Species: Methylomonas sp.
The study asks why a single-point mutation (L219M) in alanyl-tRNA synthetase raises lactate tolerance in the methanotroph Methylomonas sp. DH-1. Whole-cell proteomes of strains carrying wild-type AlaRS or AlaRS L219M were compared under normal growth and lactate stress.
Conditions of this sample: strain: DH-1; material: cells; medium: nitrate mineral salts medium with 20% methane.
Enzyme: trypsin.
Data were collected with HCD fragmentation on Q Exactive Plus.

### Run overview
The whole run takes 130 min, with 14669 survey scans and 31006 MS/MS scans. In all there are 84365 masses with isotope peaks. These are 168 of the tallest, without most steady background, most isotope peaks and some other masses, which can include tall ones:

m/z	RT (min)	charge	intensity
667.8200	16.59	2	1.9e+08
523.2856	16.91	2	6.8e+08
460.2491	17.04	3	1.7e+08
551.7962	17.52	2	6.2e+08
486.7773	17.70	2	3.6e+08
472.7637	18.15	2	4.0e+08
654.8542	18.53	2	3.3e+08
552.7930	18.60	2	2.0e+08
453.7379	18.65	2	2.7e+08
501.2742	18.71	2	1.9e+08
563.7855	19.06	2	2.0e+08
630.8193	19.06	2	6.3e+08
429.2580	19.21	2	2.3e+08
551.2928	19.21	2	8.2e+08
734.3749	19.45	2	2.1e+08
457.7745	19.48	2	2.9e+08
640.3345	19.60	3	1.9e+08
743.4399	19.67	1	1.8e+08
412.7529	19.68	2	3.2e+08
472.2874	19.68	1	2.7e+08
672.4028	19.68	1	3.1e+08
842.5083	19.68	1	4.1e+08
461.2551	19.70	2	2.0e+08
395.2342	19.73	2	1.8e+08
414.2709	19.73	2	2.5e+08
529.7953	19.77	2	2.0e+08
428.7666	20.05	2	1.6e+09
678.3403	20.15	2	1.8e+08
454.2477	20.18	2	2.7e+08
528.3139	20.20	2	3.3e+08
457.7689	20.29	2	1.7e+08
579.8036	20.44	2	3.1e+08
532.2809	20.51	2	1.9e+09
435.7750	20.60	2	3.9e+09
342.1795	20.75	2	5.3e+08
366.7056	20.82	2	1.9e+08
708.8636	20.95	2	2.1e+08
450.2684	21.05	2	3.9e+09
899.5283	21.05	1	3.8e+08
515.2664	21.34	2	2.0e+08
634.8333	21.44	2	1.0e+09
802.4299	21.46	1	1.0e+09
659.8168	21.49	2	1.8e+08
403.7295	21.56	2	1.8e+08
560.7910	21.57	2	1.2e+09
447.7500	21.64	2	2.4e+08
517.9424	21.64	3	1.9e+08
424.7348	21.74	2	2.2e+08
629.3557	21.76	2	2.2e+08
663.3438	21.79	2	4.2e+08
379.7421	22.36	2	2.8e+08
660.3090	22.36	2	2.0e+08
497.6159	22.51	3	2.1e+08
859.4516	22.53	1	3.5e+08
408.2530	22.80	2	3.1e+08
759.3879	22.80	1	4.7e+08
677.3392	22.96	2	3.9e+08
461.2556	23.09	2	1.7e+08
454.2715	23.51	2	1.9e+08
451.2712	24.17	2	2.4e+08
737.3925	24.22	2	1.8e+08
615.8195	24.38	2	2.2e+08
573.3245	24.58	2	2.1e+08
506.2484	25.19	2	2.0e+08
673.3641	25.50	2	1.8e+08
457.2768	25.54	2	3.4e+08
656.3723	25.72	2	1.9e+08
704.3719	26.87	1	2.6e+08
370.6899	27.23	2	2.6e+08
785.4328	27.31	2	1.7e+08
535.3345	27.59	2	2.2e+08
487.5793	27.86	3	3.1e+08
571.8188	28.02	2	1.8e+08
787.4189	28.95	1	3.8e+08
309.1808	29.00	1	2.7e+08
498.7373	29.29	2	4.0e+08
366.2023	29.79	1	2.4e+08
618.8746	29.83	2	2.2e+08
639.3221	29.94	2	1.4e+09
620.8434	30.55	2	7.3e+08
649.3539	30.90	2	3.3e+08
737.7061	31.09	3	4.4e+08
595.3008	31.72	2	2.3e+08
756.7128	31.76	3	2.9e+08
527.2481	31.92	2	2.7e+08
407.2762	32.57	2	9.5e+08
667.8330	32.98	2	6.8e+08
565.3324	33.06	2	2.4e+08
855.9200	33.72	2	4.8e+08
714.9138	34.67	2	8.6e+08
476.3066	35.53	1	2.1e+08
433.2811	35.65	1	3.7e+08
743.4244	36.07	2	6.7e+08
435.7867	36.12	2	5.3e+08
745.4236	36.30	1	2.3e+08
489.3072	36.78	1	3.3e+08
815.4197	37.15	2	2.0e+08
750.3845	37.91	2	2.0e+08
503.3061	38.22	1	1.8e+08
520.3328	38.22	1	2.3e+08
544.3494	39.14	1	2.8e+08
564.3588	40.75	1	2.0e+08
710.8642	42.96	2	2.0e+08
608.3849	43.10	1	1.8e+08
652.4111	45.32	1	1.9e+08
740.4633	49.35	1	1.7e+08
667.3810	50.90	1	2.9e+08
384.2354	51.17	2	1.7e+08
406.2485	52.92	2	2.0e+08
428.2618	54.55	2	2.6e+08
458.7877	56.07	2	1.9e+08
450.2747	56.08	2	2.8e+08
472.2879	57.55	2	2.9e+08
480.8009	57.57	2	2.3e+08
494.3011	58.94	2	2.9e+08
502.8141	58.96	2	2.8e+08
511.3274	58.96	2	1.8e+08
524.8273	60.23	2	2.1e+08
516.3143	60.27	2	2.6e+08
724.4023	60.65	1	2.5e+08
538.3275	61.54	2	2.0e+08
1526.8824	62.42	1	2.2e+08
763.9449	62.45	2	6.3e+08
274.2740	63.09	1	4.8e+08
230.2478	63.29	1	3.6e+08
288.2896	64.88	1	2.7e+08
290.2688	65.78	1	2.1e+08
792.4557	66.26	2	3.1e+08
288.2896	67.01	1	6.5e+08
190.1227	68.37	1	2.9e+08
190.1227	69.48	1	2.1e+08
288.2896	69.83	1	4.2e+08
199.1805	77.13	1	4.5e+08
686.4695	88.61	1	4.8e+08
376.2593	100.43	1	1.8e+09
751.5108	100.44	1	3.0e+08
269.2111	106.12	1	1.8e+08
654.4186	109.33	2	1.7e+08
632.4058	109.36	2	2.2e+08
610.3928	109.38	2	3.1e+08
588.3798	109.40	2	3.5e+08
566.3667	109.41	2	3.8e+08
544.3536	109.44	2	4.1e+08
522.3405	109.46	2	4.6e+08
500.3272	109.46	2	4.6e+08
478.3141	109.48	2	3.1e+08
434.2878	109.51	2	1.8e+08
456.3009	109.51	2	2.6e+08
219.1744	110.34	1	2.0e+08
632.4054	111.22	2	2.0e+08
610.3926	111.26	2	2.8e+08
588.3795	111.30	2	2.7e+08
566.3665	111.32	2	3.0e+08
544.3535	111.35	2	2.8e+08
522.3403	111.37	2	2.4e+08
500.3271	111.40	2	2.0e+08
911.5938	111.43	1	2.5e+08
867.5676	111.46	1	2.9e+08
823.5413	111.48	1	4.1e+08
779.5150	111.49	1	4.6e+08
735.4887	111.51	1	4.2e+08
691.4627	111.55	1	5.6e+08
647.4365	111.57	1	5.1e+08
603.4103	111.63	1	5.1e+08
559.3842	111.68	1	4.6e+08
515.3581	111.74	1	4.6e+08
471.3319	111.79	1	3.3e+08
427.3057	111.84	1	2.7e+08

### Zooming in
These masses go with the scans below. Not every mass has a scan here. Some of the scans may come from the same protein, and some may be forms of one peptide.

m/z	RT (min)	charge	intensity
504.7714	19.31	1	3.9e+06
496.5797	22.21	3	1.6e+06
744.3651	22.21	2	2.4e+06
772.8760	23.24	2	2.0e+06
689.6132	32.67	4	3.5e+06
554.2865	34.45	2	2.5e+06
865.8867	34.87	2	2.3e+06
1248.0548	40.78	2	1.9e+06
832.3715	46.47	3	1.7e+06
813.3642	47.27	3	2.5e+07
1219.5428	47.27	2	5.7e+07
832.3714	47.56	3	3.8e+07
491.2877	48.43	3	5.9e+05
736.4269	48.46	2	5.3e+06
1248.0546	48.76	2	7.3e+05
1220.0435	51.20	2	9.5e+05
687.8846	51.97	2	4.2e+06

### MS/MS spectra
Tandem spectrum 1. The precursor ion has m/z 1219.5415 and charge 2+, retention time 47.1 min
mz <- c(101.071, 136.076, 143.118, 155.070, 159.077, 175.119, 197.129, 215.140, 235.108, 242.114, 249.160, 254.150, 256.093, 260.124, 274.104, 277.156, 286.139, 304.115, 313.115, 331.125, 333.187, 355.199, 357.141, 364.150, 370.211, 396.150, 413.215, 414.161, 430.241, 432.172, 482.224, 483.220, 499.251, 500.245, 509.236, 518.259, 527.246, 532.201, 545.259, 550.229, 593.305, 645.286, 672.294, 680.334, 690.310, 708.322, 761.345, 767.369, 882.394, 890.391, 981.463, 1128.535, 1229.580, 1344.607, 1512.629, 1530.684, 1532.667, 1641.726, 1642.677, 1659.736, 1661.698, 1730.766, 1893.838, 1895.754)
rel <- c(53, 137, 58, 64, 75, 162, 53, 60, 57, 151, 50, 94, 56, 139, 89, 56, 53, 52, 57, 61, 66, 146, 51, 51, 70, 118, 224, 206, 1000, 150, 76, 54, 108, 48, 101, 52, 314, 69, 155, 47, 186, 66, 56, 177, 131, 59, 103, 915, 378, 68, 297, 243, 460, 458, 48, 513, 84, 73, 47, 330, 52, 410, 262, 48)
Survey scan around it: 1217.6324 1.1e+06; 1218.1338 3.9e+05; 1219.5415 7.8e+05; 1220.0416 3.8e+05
Possible identities:
#1 GDTGTLYAEWDTFVDSSYPGTR, probability 99%
Source protein: Exosortase (A1355_09240, A0A177NF45, Methylomonas koyamae)
Fragment ions:
mz,ion
136.076,imm(Y)
159.077,internal-TG
175.119,y1
197.129,internal-TL-18
215.140,internal-TL
235.108,internal-YA
242.114,internal-TGT-18
249.160,internal-LY-28
256.093,b3-18
260.124,internal-TGT
274.104,b3
277.156,internal-LY
313.115,b4-18
331.125,b4
333.187,y3
364.150,internal-YAE
413.215,y4-17
414.161,b5-18
430.241,y4
432.172,b5
527.246,b6-18
532.201,internal-EWDT
545.259,b6
550.229,internal-YAEW
593.305,y5
680.334,y6
690.310,b7-18
708.322,b7
761.345,b8-18
767.369,y7
882.394,y8
890.391,b9-18
981.463,y9
1128.535,y10
1229.580,y11
1344.607,y12
1530.684,y13
1641.726,y14-18
1659.736,y14
1730.766,y15
1893.838,y16

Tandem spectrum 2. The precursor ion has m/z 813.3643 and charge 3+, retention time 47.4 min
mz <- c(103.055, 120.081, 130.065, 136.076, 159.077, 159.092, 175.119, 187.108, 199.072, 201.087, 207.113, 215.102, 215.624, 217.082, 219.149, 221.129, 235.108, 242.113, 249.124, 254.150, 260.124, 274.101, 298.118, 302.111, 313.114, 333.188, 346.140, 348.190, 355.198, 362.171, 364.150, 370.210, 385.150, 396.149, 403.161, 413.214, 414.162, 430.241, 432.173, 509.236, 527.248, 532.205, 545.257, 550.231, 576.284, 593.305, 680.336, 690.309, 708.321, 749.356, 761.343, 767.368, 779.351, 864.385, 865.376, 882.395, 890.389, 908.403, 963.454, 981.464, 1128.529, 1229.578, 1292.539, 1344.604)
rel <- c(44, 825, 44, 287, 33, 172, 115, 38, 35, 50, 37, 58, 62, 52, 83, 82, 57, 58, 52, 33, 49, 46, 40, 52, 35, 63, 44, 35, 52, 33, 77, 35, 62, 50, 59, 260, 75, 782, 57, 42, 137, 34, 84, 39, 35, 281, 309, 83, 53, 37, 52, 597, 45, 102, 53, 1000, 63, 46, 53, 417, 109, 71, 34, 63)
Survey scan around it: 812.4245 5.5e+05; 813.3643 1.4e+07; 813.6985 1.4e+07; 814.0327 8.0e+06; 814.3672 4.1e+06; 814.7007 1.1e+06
The same neutral mass as scan 1, in a different charge state and at about the same time. Shared peaks include that scan's y5, y6, y7, y8, y9, y10, y11 and y12.
Possible identities:
#1 GDTGTLYAEWDTFVDSSYPGTR, probability 99%
Source protein: Exosortase (A1355_09240, A0A177NF45, Methylomonas koyamae)
Fragment ions:
mz,ion
120.081,imm(F)
136.076,imm(Y)
159.077,internal-TG
159.092,imm(W)
175.119,y1
187.108,internal-VD-28
199.072,internal-DT-18
201.087,internal-AE
207.113,y4-17(2+)
215.102,internal-VD
215.624,y4(2+)
217.082,internal-DT
221.129,internal-TF-28
235.108,internal-YA
242.113,internal-TGT-18
249.124,internal-TF
260.124,internal-TGT
274.101,b3
302.111,internal-WD
313.114,b4-18
333.188,y3
346.140,internal-YAE-18
348.190,internal-LYA
362.171,internal-FVD
364.150,internal-YAE
385.150,internal-WDT-18
403.161,internal-WDT
413.214,y4-17
414.162,b5-18
430.241,y4
432.173,b5
527.248,b6-18
532.205,internal-EWDT
545.257,b6
550.231,internal-YAEW
576.284,y5-17
593.305,y5
680.336,y6
690.309,b7-18
708.321,b7
749.356,y7-18
761.343,b8-18
767.368,y7
779.351,b8
864.385,y8-18
865.376,y8-17
882.395,y8
890.389,b9-18
908.403,b9
963.454,y9-18
981.464,y9
1128.529,y10
1229.578,y11
1292.539,b12-18
1344.604,y12

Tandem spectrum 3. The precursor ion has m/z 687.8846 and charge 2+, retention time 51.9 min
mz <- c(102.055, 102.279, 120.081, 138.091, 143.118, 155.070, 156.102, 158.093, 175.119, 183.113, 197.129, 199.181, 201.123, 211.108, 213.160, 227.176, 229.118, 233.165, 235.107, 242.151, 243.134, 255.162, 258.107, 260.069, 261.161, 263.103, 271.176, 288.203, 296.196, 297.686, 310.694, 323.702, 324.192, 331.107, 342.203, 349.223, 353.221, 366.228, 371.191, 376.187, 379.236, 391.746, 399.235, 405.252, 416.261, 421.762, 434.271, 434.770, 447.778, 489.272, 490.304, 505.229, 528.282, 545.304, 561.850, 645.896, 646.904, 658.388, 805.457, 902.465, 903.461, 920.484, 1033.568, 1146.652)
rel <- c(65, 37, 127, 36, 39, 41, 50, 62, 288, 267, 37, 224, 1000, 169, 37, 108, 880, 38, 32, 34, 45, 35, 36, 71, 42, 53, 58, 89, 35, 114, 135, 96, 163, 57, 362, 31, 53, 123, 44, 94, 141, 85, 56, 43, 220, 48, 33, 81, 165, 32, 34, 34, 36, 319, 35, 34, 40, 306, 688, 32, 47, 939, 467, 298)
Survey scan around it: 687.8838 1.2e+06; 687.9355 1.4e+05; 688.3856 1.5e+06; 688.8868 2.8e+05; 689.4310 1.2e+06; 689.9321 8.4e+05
Possible identities:
#1 EVLLDFIEQLR, probability 99%
Source protein: Glycosyl hydrolase family 15 (A1507_08475, A0A177NLH4, Methylomonas koyamae)
Fragment ions:
mz,ion
102.055,a1
120.081,imm(F)
158.093,y1-17
175.119,y1
199.181,internal-LL-28
201.123,a2
211.108,b2-18
213.160,internal-VL
227.176,internal-LL
229.118,b2
233.165,internal-FI-28
235.107,internal-DF-28
242.151,internal-QL
243.134,internal-IE
258.107,internal-EQ
261.161,internal-FI
263.103,internal-DF
271.176,y2-17
288.203,y2
324.192,b3-18
342.203,b3
371.191,internal-IEQ
376.187,internal-LDF
399.235,y3-17
416.261,y3
489.272,internal-LLDF
505.229,internal-DFIE
528.282,y4-17
545.304,y4
658.388,y5
805.457,y6
902.465,y7-18
903.461,y7-17
920.484,y7
1033.568,y8
1146.652,y9

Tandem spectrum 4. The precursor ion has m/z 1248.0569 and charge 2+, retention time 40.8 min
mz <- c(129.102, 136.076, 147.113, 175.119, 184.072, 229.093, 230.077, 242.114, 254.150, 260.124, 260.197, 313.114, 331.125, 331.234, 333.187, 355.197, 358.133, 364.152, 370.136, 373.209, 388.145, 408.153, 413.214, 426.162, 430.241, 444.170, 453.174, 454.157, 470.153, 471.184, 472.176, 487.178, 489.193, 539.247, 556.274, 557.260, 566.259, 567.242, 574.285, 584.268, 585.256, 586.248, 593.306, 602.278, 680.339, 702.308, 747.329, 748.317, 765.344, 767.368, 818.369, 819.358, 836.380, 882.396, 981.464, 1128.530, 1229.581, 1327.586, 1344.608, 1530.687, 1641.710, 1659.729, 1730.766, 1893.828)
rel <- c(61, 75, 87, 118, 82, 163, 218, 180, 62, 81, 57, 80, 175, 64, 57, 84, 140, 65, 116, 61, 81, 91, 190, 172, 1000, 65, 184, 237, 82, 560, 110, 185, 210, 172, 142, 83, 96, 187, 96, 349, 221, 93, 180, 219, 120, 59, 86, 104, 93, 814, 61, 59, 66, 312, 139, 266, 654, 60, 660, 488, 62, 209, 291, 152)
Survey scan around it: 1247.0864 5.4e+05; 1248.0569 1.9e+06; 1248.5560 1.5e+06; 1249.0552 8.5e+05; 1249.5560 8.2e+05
Against scan 2, this peptide measures about 57.03 Da heavier. The peaks in common include that scan's y5, y6, y7, y8, y9, y10, y11 and y12. Moved by the same mass: scan 2's b3 to 331.125, b5 to 489.193, b6 to 602.278, b7 to 765.344, b8 to 836.380.
Possible identities:
#1 [Carbamidomethyl]-GDTGTLYAEWDTFVDSSYPGTR, probability 65%
#2 GD[Carbamidomethyl]TGTLYAEWDTFVDSSYPGTR, probability 5%
#3 something unlisted, probability 30%
Source protein: Exosortase (A1355_09240, A0A177NF45, Methylomonas koyamae), if the peptide is right
Fragment ions under the best match:
mz,ion
136.076,imm(Y)
175.119,y1
230.077,b2
242.114,internal-TGT-18
260.124,internal-TGT
313.114,b3-18
331.125,b3
333.187,y3
364.152,internal-YAE
370.136,b4-18
373.209,internal-TGTL
388.145,b4
413.214,y4-17
430.241,y4
471.184,b5-18
489.193,b5
574.285,a6
584.268,b6-18
593.306,y5
602.278,b6
680.339,y6
747.329,b7-18
765.344,b7
767.368,y7
818.369,b8-18
836.380,b8
882.396,y8
981.464,y9
1128.530,y10
1229.581,y11
1327.586,y12-17
1344.608,y12
1530.687,y13
1641.710,y14-18
1659.729,y14
1730.766,y15
1893.828,y16

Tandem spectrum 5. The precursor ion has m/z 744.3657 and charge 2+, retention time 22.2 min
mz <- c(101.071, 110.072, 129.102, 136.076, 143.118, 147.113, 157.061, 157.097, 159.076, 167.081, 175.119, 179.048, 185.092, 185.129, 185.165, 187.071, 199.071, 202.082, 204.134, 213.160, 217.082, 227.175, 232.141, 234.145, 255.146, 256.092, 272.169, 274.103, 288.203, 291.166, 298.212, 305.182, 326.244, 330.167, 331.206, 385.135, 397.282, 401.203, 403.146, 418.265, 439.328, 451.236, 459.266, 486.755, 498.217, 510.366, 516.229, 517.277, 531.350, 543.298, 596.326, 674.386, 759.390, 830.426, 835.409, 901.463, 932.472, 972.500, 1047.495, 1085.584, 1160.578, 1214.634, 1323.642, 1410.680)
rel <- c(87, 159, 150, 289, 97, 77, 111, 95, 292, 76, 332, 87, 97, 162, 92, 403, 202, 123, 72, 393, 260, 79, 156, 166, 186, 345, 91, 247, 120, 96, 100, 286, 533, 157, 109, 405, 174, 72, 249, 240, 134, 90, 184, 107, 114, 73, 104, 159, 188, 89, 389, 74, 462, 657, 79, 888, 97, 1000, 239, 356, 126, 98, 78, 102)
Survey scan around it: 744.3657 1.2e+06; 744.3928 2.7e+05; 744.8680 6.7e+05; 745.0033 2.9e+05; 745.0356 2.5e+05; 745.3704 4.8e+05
Possible identities:
#1 DASELAAAYHQVGR, probability 99%
Source protein: Glycosyl hydrolase family 15 (A1507_08475, A0A177NLH4, Methylomonas koyamae)
Fragment ions:
mz,ion
101.071,imm(Q)
110.072,imm(H)
129.102,internal-VG-28
136.076,imm(Y)
157.097,internal-VG
159.076,a2
175.119,y1
185.129,internal-LA
187.071,b2
199.071,internal-SE-18
217.082,internal-SE
232.141,y2
256.092,b3-18
274.103,b3
330.167,internal-SEL
331.206,y3
385.135,b4-18
401.203,internal-ASEL
403.146,b4
451.236,y8(2+)
459.266,y4
486.755,y9(2+)
498.217,b5-18
516.229,b5
543.298,y10(2+)
596.326,y5
759.390,y6
830.426,y7
901.463,y8
972.500,y9
1085.584,y10
1214.634,y11

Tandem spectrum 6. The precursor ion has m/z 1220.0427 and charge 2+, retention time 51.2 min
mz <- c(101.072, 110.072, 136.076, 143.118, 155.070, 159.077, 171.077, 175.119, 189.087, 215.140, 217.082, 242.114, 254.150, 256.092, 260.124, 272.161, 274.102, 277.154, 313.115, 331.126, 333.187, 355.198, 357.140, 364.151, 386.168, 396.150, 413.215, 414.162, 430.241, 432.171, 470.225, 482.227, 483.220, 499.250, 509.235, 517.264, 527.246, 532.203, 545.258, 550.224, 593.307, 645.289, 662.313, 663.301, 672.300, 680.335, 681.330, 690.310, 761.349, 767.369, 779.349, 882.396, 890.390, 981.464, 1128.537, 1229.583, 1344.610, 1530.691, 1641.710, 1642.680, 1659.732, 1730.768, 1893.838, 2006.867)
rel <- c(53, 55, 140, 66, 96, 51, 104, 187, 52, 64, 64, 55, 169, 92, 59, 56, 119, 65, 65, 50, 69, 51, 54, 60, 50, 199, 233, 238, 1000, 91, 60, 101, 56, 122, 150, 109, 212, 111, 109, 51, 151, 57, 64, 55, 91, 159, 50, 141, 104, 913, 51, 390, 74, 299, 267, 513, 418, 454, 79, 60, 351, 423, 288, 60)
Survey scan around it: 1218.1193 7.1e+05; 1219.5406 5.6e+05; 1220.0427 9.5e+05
Possible identities:
#1 GDTGTLYAEWDTFVDSSYPGTR isolated at M+1, probability 99%
Source protein: Exosortase (A1355_09240, A0A177NF45, Methylomonas koyamae)
Fragment ions:
mz,ion
136.076,imm(Y)
159.077,internal-TG
175.119,y1
189.087,internal-DT-28
215.140,internal-TL
217.082,internal-DT
242.114,internal-TGT-18
254.150,internal-GTL-18
256.092,b3-18
260.124,internal-TGT
272.161,internal-GTL
274.102,b3
277.154,internal-LY
313.115,b4-18
331.126,b4
333.187,y3
364.151,internal-YAE
413.215,y4-17
414.162,b5-18
430.241,y4
432.171,b5
517.264,a6
527.246,b6-18
532.203,internal-EWDT
545.258,b6
593.307,y5
680.335,y6
690.310,b7-18
761.349,b8-18
767.369,y7
779.349,b8
882.396,y8
890.390,b9-18
981.464,y9
1128.537,y10
1229.583,y11
1344.610,y12
1530.691,y13
1641.710,y14-18
1659.732,y14
1730.768,y15
1893.838,y16

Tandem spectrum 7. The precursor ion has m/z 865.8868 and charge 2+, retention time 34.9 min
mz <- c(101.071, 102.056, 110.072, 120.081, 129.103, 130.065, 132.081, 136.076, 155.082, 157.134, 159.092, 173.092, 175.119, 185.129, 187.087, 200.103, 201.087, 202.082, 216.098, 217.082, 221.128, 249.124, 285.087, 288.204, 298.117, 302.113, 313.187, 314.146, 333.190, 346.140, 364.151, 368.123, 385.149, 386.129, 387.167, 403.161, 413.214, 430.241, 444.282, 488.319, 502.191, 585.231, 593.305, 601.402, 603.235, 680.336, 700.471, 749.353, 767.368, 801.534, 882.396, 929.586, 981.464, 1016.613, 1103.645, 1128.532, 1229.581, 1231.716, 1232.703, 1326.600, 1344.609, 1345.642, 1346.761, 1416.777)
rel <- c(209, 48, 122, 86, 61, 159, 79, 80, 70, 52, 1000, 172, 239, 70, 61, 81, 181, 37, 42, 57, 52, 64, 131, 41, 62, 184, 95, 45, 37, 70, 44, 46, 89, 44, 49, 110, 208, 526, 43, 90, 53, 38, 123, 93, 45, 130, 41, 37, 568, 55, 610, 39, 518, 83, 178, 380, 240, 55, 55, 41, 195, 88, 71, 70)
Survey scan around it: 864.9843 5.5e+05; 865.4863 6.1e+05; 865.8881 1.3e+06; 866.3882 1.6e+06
Relative to scan 1, this peptide measures about 707.31 Da lighter. Shared peaks include that scan's y5, y6, y7, y8, y9, y10, y11 and y12.
Possible identities:
#1 AEWDTFVDSSYPGTR, probability 99%
Source protein: Exosortase (A1355_09240, A0A177NF45, Methylomonas koyamae)
Fragment ions:
mz,ion
102.056,imm(E)
120.081,imm(F)
136.076,imm(Y)
155.082,internal-PG
159.092,imm(W)
173.092,a2
175.119,y1
201.087,b2
217.082,internal-DT
221.128,internal-TF-28
249.124,internal-TF
302.113,internal-WD
333.190,y3
346.140,internal-DTF-18
364.151,internal-DTF
385.149,internal-WDT-18
387.167,b3
403.161,internal-WDT
413.214,y4-17
430.241,y4
502.191,b4
585.231,b5-18
593.305,y5
603.235,b5
680.336,y6
749.353,y7-18
767.368,y7
882.396,y8
981.464,y9
1128.532,y10
1229.581,y11
1326.600,y12-18
1344.609,y12

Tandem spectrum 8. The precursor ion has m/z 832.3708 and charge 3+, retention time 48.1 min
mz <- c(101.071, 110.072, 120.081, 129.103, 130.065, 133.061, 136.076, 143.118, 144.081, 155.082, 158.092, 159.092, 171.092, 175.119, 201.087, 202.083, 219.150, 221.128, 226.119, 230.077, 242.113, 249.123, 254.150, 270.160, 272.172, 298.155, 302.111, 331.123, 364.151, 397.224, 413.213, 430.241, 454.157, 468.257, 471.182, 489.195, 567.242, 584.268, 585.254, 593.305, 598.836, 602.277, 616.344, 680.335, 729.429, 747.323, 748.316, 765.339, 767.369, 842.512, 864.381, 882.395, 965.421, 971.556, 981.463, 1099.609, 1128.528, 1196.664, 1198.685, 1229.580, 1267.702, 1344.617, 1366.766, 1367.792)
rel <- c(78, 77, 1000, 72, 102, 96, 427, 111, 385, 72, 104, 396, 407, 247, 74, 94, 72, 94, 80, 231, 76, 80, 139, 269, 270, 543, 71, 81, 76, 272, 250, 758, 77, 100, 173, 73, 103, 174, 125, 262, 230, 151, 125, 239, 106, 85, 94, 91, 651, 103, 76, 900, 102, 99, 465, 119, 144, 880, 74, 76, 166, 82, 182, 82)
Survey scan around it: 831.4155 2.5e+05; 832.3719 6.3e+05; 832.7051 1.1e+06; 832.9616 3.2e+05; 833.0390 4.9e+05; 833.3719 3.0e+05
Against scan 2, the neutral mass is about 57.02 Da heavier. Recurring here: that scan's y5, y6, y7, y8, y9, y10, y11 and y12. Moved by the same mass: that scan's b3 to 331.123, b5 to 489.195, b6 to 602.277, b7 to 765.339, b9 to 965.421.
Possible identities:
#1 [Carbamidomethyl]-GDTGTLYAEWDTFVDSSYPGTR, probability 55%
#2 GD[Carbamidomethyl]TGTLYAEWDTFVDSSYPGTR, probability 10%
#3 something unlisted, probability 35%
Source protein: Exosortase (A1355_09240, A0A177NF45, Methylomonas koyamae), if the peptide is right
Fragment ions under the best match:
mz,ion
120.081,imm(F)
136.076,imm(Y)
155.082,internal-PG
158.092,y1-17
159.092,imm(W)
175.119,y1
201.087,internal-AE
202.083,a2
221.128,internal-TF-28
230.077,b2
249.123,internal-TF
302.111,internal-WD
331.123,b3
364.151,internal-YAE
413.213,y4-17
430.241,y4
471.182,b5-18
489.195,b5
584.268,b6-18
593.305,y5
602.277,b6
680.335,y6
765.339,b7
767.369,y7
864.381,y8-18
882.395,y8
965.421,b9
981.463,y9
1128.528,y10
1229.580,y11
1344.617,y12

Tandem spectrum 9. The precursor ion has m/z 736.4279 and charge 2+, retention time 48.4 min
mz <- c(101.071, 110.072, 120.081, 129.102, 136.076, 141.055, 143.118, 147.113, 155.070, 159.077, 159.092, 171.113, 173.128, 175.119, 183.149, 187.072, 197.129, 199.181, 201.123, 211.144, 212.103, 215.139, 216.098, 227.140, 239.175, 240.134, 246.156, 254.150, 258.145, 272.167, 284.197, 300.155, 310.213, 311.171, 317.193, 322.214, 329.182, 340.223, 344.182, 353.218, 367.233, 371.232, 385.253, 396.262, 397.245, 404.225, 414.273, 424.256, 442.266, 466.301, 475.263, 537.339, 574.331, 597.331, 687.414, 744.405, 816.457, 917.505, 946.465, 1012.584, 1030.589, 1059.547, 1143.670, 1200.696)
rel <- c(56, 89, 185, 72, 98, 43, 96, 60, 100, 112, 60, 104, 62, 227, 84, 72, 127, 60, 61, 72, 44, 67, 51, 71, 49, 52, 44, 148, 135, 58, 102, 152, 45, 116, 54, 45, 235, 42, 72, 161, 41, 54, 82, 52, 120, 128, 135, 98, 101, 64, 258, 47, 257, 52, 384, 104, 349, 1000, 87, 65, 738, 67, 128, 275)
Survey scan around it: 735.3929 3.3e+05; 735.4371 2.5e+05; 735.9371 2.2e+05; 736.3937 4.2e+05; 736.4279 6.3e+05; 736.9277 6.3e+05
Possible identities:
#1 ASLGLLTELVASAAR, probability 99%
Source protein: Glycosyl hydrolase family 15 (A1507_08475, A0A177NLH4, Methylomonas koyamae)
Fragment ions:
mz,ion
143.118,internal-LG-28
159.077,b2
171.113,internal-LG
173.128,internal-SL-28
175.119,y1
197.129,internal-LT-18
201.123,internal-SL
215.139,internal-LT
240.134,internal-SLG-18
246.156,y2
254.150,b3-18
258.145,internal-SLG
284.197,internal-LGL
311.171,b4-18
317.193,y3
329.182,b4
344.182,internal-LTE
371.232,internal-SLGL
404.225,y4
414.273,a5
424.256,b5-18
442.266,b5
475.263,y5
537.339,b6-18
574.331,y6
687.414,y7
816.457,y8
917.505,y9
1012.584,y10-18
1030.589,y10
1143.670,y11
1200.696,y12

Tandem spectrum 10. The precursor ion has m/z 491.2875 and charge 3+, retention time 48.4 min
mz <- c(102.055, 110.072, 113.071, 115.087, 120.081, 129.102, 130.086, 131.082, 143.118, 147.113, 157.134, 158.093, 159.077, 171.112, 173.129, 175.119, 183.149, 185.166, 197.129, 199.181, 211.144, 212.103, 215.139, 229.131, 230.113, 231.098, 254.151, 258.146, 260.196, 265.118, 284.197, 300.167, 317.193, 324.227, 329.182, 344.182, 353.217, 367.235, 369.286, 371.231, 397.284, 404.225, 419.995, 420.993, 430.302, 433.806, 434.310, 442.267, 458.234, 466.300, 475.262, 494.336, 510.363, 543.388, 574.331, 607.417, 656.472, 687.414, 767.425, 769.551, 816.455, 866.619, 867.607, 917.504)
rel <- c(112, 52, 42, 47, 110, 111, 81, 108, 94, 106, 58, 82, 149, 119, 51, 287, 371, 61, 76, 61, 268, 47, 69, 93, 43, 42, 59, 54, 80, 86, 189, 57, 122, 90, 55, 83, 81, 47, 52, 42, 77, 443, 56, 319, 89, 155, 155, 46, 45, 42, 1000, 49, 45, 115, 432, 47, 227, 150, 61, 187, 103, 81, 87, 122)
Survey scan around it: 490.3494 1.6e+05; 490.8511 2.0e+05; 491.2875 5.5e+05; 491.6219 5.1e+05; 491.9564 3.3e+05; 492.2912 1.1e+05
The same neutral mass as scan 9, in a different charge state and at about the same time. The peaks in common include that scan's y1, y3, y4, y5, y6, y7, y8 and y9.
Possible identities:
#1 ASLGLLTELVASAAR, probability 99%
Source protein: Glycosyl hydrolase family 15 (A1507_08475, A0A177NLH4, Methylomonas koyamae)
Fragment ions:
mz,ion
102.055,imm(E)
131.082,a2
143.118,internal-LG-28
158.093,y1-17
159.077,b2
171.112,internal-LG
175.119,y1
197.129,internal-LT-18
212.103,internal-ASA-18
215.139,internal-LT
229.131,y2-17
230.113,internal-ASA
231.098,internal-TE
254.151,b3-18
258.146,internal-SLG
284.197,internal-LGL
300.167,y3-17
317.193,y3
329.182,b4
344.182,internal-LTE
371.231,internal-SLGL
397.284,internal-LGLL
404.225,y4
442.267,b5
458.234,y5-17
475.262,y5
574.331,y6
687.414,y7
767.425,b8-18
816.455,y8
917.504,y9

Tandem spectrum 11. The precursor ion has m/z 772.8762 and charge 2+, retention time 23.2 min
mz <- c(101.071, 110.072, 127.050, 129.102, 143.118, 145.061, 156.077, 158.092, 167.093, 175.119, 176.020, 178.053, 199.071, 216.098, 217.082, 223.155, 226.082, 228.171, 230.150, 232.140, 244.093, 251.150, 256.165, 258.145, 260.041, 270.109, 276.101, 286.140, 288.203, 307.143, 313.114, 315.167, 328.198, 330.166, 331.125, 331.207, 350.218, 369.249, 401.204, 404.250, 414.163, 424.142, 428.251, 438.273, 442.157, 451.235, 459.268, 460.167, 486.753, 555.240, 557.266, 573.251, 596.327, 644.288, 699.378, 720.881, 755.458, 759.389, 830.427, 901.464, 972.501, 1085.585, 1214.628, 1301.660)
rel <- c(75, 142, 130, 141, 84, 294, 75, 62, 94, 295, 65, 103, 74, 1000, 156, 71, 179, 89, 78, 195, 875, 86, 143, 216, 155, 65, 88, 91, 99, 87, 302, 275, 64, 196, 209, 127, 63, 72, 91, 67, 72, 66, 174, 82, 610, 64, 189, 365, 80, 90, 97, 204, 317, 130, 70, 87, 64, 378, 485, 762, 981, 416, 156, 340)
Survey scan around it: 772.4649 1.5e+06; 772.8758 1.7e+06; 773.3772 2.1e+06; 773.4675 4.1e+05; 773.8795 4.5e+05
Against scan 5, the neutral mass is about 57.02 Da heavier. The peaks in common include that scan's y6, y7, y8, y8(2+), y9, y9(2+), y10 and y11. Moved by the same mass: that scan's b2 to 244.093, b3 to 331.125, b4 to 460.167, b5 to 573.251.
Possible identities:
#1 [Carbamidomethyl]-DASELAAAYHQVGR, probability 70%
#2 something unlisted, probability 30%
Source protein: Glycosyl hydrolase family 15 (A1507_08475, A0A177NLH4, Methylomonas koyamae), if the peptide is right
Fragment ions:
mz,ion
101.071,imm(Q)
110.072,imm(H)
145.061,a1
158.092,y1-17
175.119,y1
199.071,internal-SE-18
216.098,a2
217.082,internal-SE
226.082,b2-18
232.140,y2
244.093,b2
256.165,internal-LAA
313.114,b3-18
330.166,internal-SEL
331.125,b3
331.207,y3
401.204,internal-ASEL
442.157,b4-18
451.235,y8(2+)
459.268,y4
460.167,b4
486.753,y9(2+)
555.240,b5-18
573.251,b5
596.327,y5
644.288,b6
759.389,y6
830.427,y7
901.464,y8
972.501,y9
1085.585,y10
1214.628,y11
1301.660,y12

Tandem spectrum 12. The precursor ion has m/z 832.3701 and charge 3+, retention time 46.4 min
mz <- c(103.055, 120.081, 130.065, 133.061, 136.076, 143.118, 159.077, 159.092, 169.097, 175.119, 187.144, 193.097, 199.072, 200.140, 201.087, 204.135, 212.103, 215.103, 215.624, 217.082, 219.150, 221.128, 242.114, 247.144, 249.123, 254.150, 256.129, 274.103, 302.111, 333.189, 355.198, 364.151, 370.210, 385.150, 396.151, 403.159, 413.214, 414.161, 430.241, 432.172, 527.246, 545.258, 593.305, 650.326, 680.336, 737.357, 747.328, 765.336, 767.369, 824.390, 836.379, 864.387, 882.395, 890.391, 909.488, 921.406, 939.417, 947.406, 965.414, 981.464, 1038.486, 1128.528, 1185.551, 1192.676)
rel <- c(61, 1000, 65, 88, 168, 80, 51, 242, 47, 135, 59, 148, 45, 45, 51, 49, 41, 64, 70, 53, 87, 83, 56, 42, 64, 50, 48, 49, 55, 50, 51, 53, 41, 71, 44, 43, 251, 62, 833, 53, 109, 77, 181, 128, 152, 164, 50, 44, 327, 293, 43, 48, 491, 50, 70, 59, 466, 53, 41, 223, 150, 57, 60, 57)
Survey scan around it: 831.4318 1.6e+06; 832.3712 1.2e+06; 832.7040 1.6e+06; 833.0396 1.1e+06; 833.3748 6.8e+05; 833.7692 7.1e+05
Possible identities: not identified

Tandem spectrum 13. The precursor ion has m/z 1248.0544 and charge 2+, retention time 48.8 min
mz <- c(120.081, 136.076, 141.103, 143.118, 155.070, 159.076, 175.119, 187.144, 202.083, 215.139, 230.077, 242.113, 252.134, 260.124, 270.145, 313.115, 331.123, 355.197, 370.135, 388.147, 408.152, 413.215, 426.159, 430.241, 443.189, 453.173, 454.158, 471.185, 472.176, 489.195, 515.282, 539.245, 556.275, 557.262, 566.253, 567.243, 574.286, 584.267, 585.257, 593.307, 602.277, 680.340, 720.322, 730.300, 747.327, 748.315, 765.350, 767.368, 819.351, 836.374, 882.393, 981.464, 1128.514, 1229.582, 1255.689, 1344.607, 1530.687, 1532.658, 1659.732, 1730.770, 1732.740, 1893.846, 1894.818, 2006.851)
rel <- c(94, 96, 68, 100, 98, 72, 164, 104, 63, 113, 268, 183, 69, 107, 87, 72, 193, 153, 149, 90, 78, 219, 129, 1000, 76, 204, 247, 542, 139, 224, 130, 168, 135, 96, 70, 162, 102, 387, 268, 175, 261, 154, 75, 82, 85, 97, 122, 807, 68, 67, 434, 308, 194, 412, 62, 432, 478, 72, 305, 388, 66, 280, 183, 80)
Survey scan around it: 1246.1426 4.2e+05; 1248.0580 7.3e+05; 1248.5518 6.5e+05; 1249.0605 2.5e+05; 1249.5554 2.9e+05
Against scan 2, this peptide measures about 57.02 Da heavier. The peaks in common include that scan's y4, y5, y6, y7, y8, y9, y11 and y12. Shifted by that mass: scan 2's b3 to 331.123, b5 to 489.195, b6 to 602.277, b7 to 765.350, b8 to 836.374.
Possible identities:
#1 [Carbamidomethyl]-GDTGTLYAEWDTFVDSSYPGTR, probability 65%
#2 something unlisted, probability 35%
Source protein: Exosortase (A1355_09240, A0A177NF45, Methylomonas koyamae), if the peptide is right
Fragment ions:
mz,ion
120.081,imm(F)
136.076,imm(Y)
159.076,internal-TG
175.119,y1
187.144,internal-TL-28
202.083,a2
215.139,internal-TL
230.077,b2
242.113,internal-TGT-18
260.124,internal-TGT
313.115,b3-18
331.123,b3
370.135,b4-18
388.147,b4
413.215,y4-17
430.241,y4
471.185,b5-18
489.195,b5
574.286,a6
584.267,b6-18
593.307,y5
602.277,b6
680.340,y6
747.327,b7-18
765.350,b7
767.368,y7
836.374,b8
882.393,y8
981.464,y9
1229.582,y11
1344.607,y12
1530.687,y13
1659.732,y14
1730.770,y15
1893.846,y16

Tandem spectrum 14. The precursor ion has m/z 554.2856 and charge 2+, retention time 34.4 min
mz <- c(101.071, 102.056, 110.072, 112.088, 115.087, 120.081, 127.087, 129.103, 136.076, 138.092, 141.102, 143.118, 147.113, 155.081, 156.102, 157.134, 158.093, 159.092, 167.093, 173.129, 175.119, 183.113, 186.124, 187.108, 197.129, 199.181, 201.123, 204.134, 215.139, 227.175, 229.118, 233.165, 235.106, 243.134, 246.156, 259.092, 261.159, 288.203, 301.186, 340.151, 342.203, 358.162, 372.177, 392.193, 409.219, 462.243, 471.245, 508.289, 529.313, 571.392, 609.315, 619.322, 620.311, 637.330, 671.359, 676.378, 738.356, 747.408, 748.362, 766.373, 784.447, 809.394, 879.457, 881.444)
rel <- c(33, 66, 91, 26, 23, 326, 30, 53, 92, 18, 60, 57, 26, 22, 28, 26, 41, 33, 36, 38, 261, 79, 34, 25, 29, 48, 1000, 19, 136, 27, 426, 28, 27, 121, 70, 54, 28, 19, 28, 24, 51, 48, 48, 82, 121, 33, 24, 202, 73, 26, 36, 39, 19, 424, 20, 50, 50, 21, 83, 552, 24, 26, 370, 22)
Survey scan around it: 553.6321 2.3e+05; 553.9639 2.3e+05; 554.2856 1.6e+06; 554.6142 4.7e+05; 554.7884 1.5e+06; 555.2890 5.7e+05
Possible identities:
#1 DLLEEVYAR, probability 99%
Source protein: Glycosyl hydrolase family 15 (A1507_08475, A0A177NLH4, Methylomonas koyamae)
Fragment ions:
mz,ion
102.056,imm(E)
112.088,imm(R-17)
136.076,imm(Y)
158.093,y1-17
175.119,y1
199.181,internal-LL-28
201.123,a2
215.139,internal-LE-28
227.175,internal-LL
229.118,b2
235.106,internal-YA
243.134,internal-LE
246.156,y2
259.092,internal-EE
340.151,internal-EEV-18
342.203,b3
358.162,internal-EEV
372.177,internal-LEE
392.193,y3-17
409.219,y3
471.245,b4
508.289,y4
619.322,y5-18
637.330,y5
748.362,y6-18
766.373,y6
879.457,y7

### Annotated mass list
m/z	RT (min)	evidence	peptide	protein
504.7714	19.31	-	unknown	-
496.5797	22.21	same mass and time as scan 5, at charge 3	DASELAAAYHQVGR	Glycosyl hydrolase family 15 (A0A177NLH4)
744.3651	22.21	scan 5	DASELAAAYHQVGR	Glycosyl hydrolase family 15 (A0A177NLH4)
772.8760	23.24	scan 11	[Carbamidomethyl]-DASELAAAYHQVGR (uncertain)	Glycosyl hydrolase family 15 (A0A177NLH4), if the peptide is right
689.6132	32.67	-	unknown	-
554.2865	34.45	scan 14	DLLEEVYAR	Glycosyl hydrolase family 15 (A0A177NLH4)
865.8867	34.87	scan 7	AEWDTFVDSSYPGTR	Exosortase (A0A177NF45)
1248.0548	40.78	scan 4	[Carbamidomethyl]-GDTGTLYAEWDTFVDSSYPGTR (uncertain)	Exosortase (A0A177NF45), if the peptide is right
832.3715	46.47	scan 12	unknown	-
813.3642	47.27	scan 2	GDTGTLYAEWDTFVDSSYPGTR	Exosortase (A0A177NF45)
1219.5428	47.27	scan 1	GDTGTLYAEWDTFVDSSYPGTR	Exosortase (A0A177NF45)
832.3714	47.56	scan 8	[Carbamidomethyl]-GDTGTLYAEWDTFVDSSYPGTR (uncertain)	Exosortase (A0A177NF45), if the peptide is right
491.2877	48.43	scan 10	ASLGLLTELVASAAR	Glycosyl hydrolase family 15 (A0A177NLH4)
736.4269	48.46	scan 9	ASLGLLTELVASAAR	Glycosyl hydrolase family 15 (A0A177NLH4)
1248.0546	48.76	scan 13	[Carbamidomethyl]-GDTGTLYAEWDTFVDSSYPGTR (uncertain)	Exosortase (A0A177NF45), if the peptide is right
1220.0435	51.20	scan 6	GDTGTLYAEWDTFVDSSYPGTR isolated at M+1	Exosortase (A0A177NF45)
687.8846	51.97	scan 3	EVLLDFIEQLR	Glycosyl hydrolase family 15 (A0A177NLH4)

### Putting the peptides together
- Scans 1, 2, 6 and 7: 2 peptides of Exosortase (A1355_09240, A0A177NF45, Methylomonas koyamae). These scans cover residues 51-72 of its 245 residues. Scans 4, 8 and 13 may belong here too.
- Scans 3, 5, 9, 10 and 14: 4 peptides of Glycosyl hydrolase family 15 (A1507_08475, A0A177NLH4, Methylomonas koyamae). These scans cover residues 476-489, 578-588, 597-611 and 708-716 of its 1071 residues. Scan 11 may belong here too.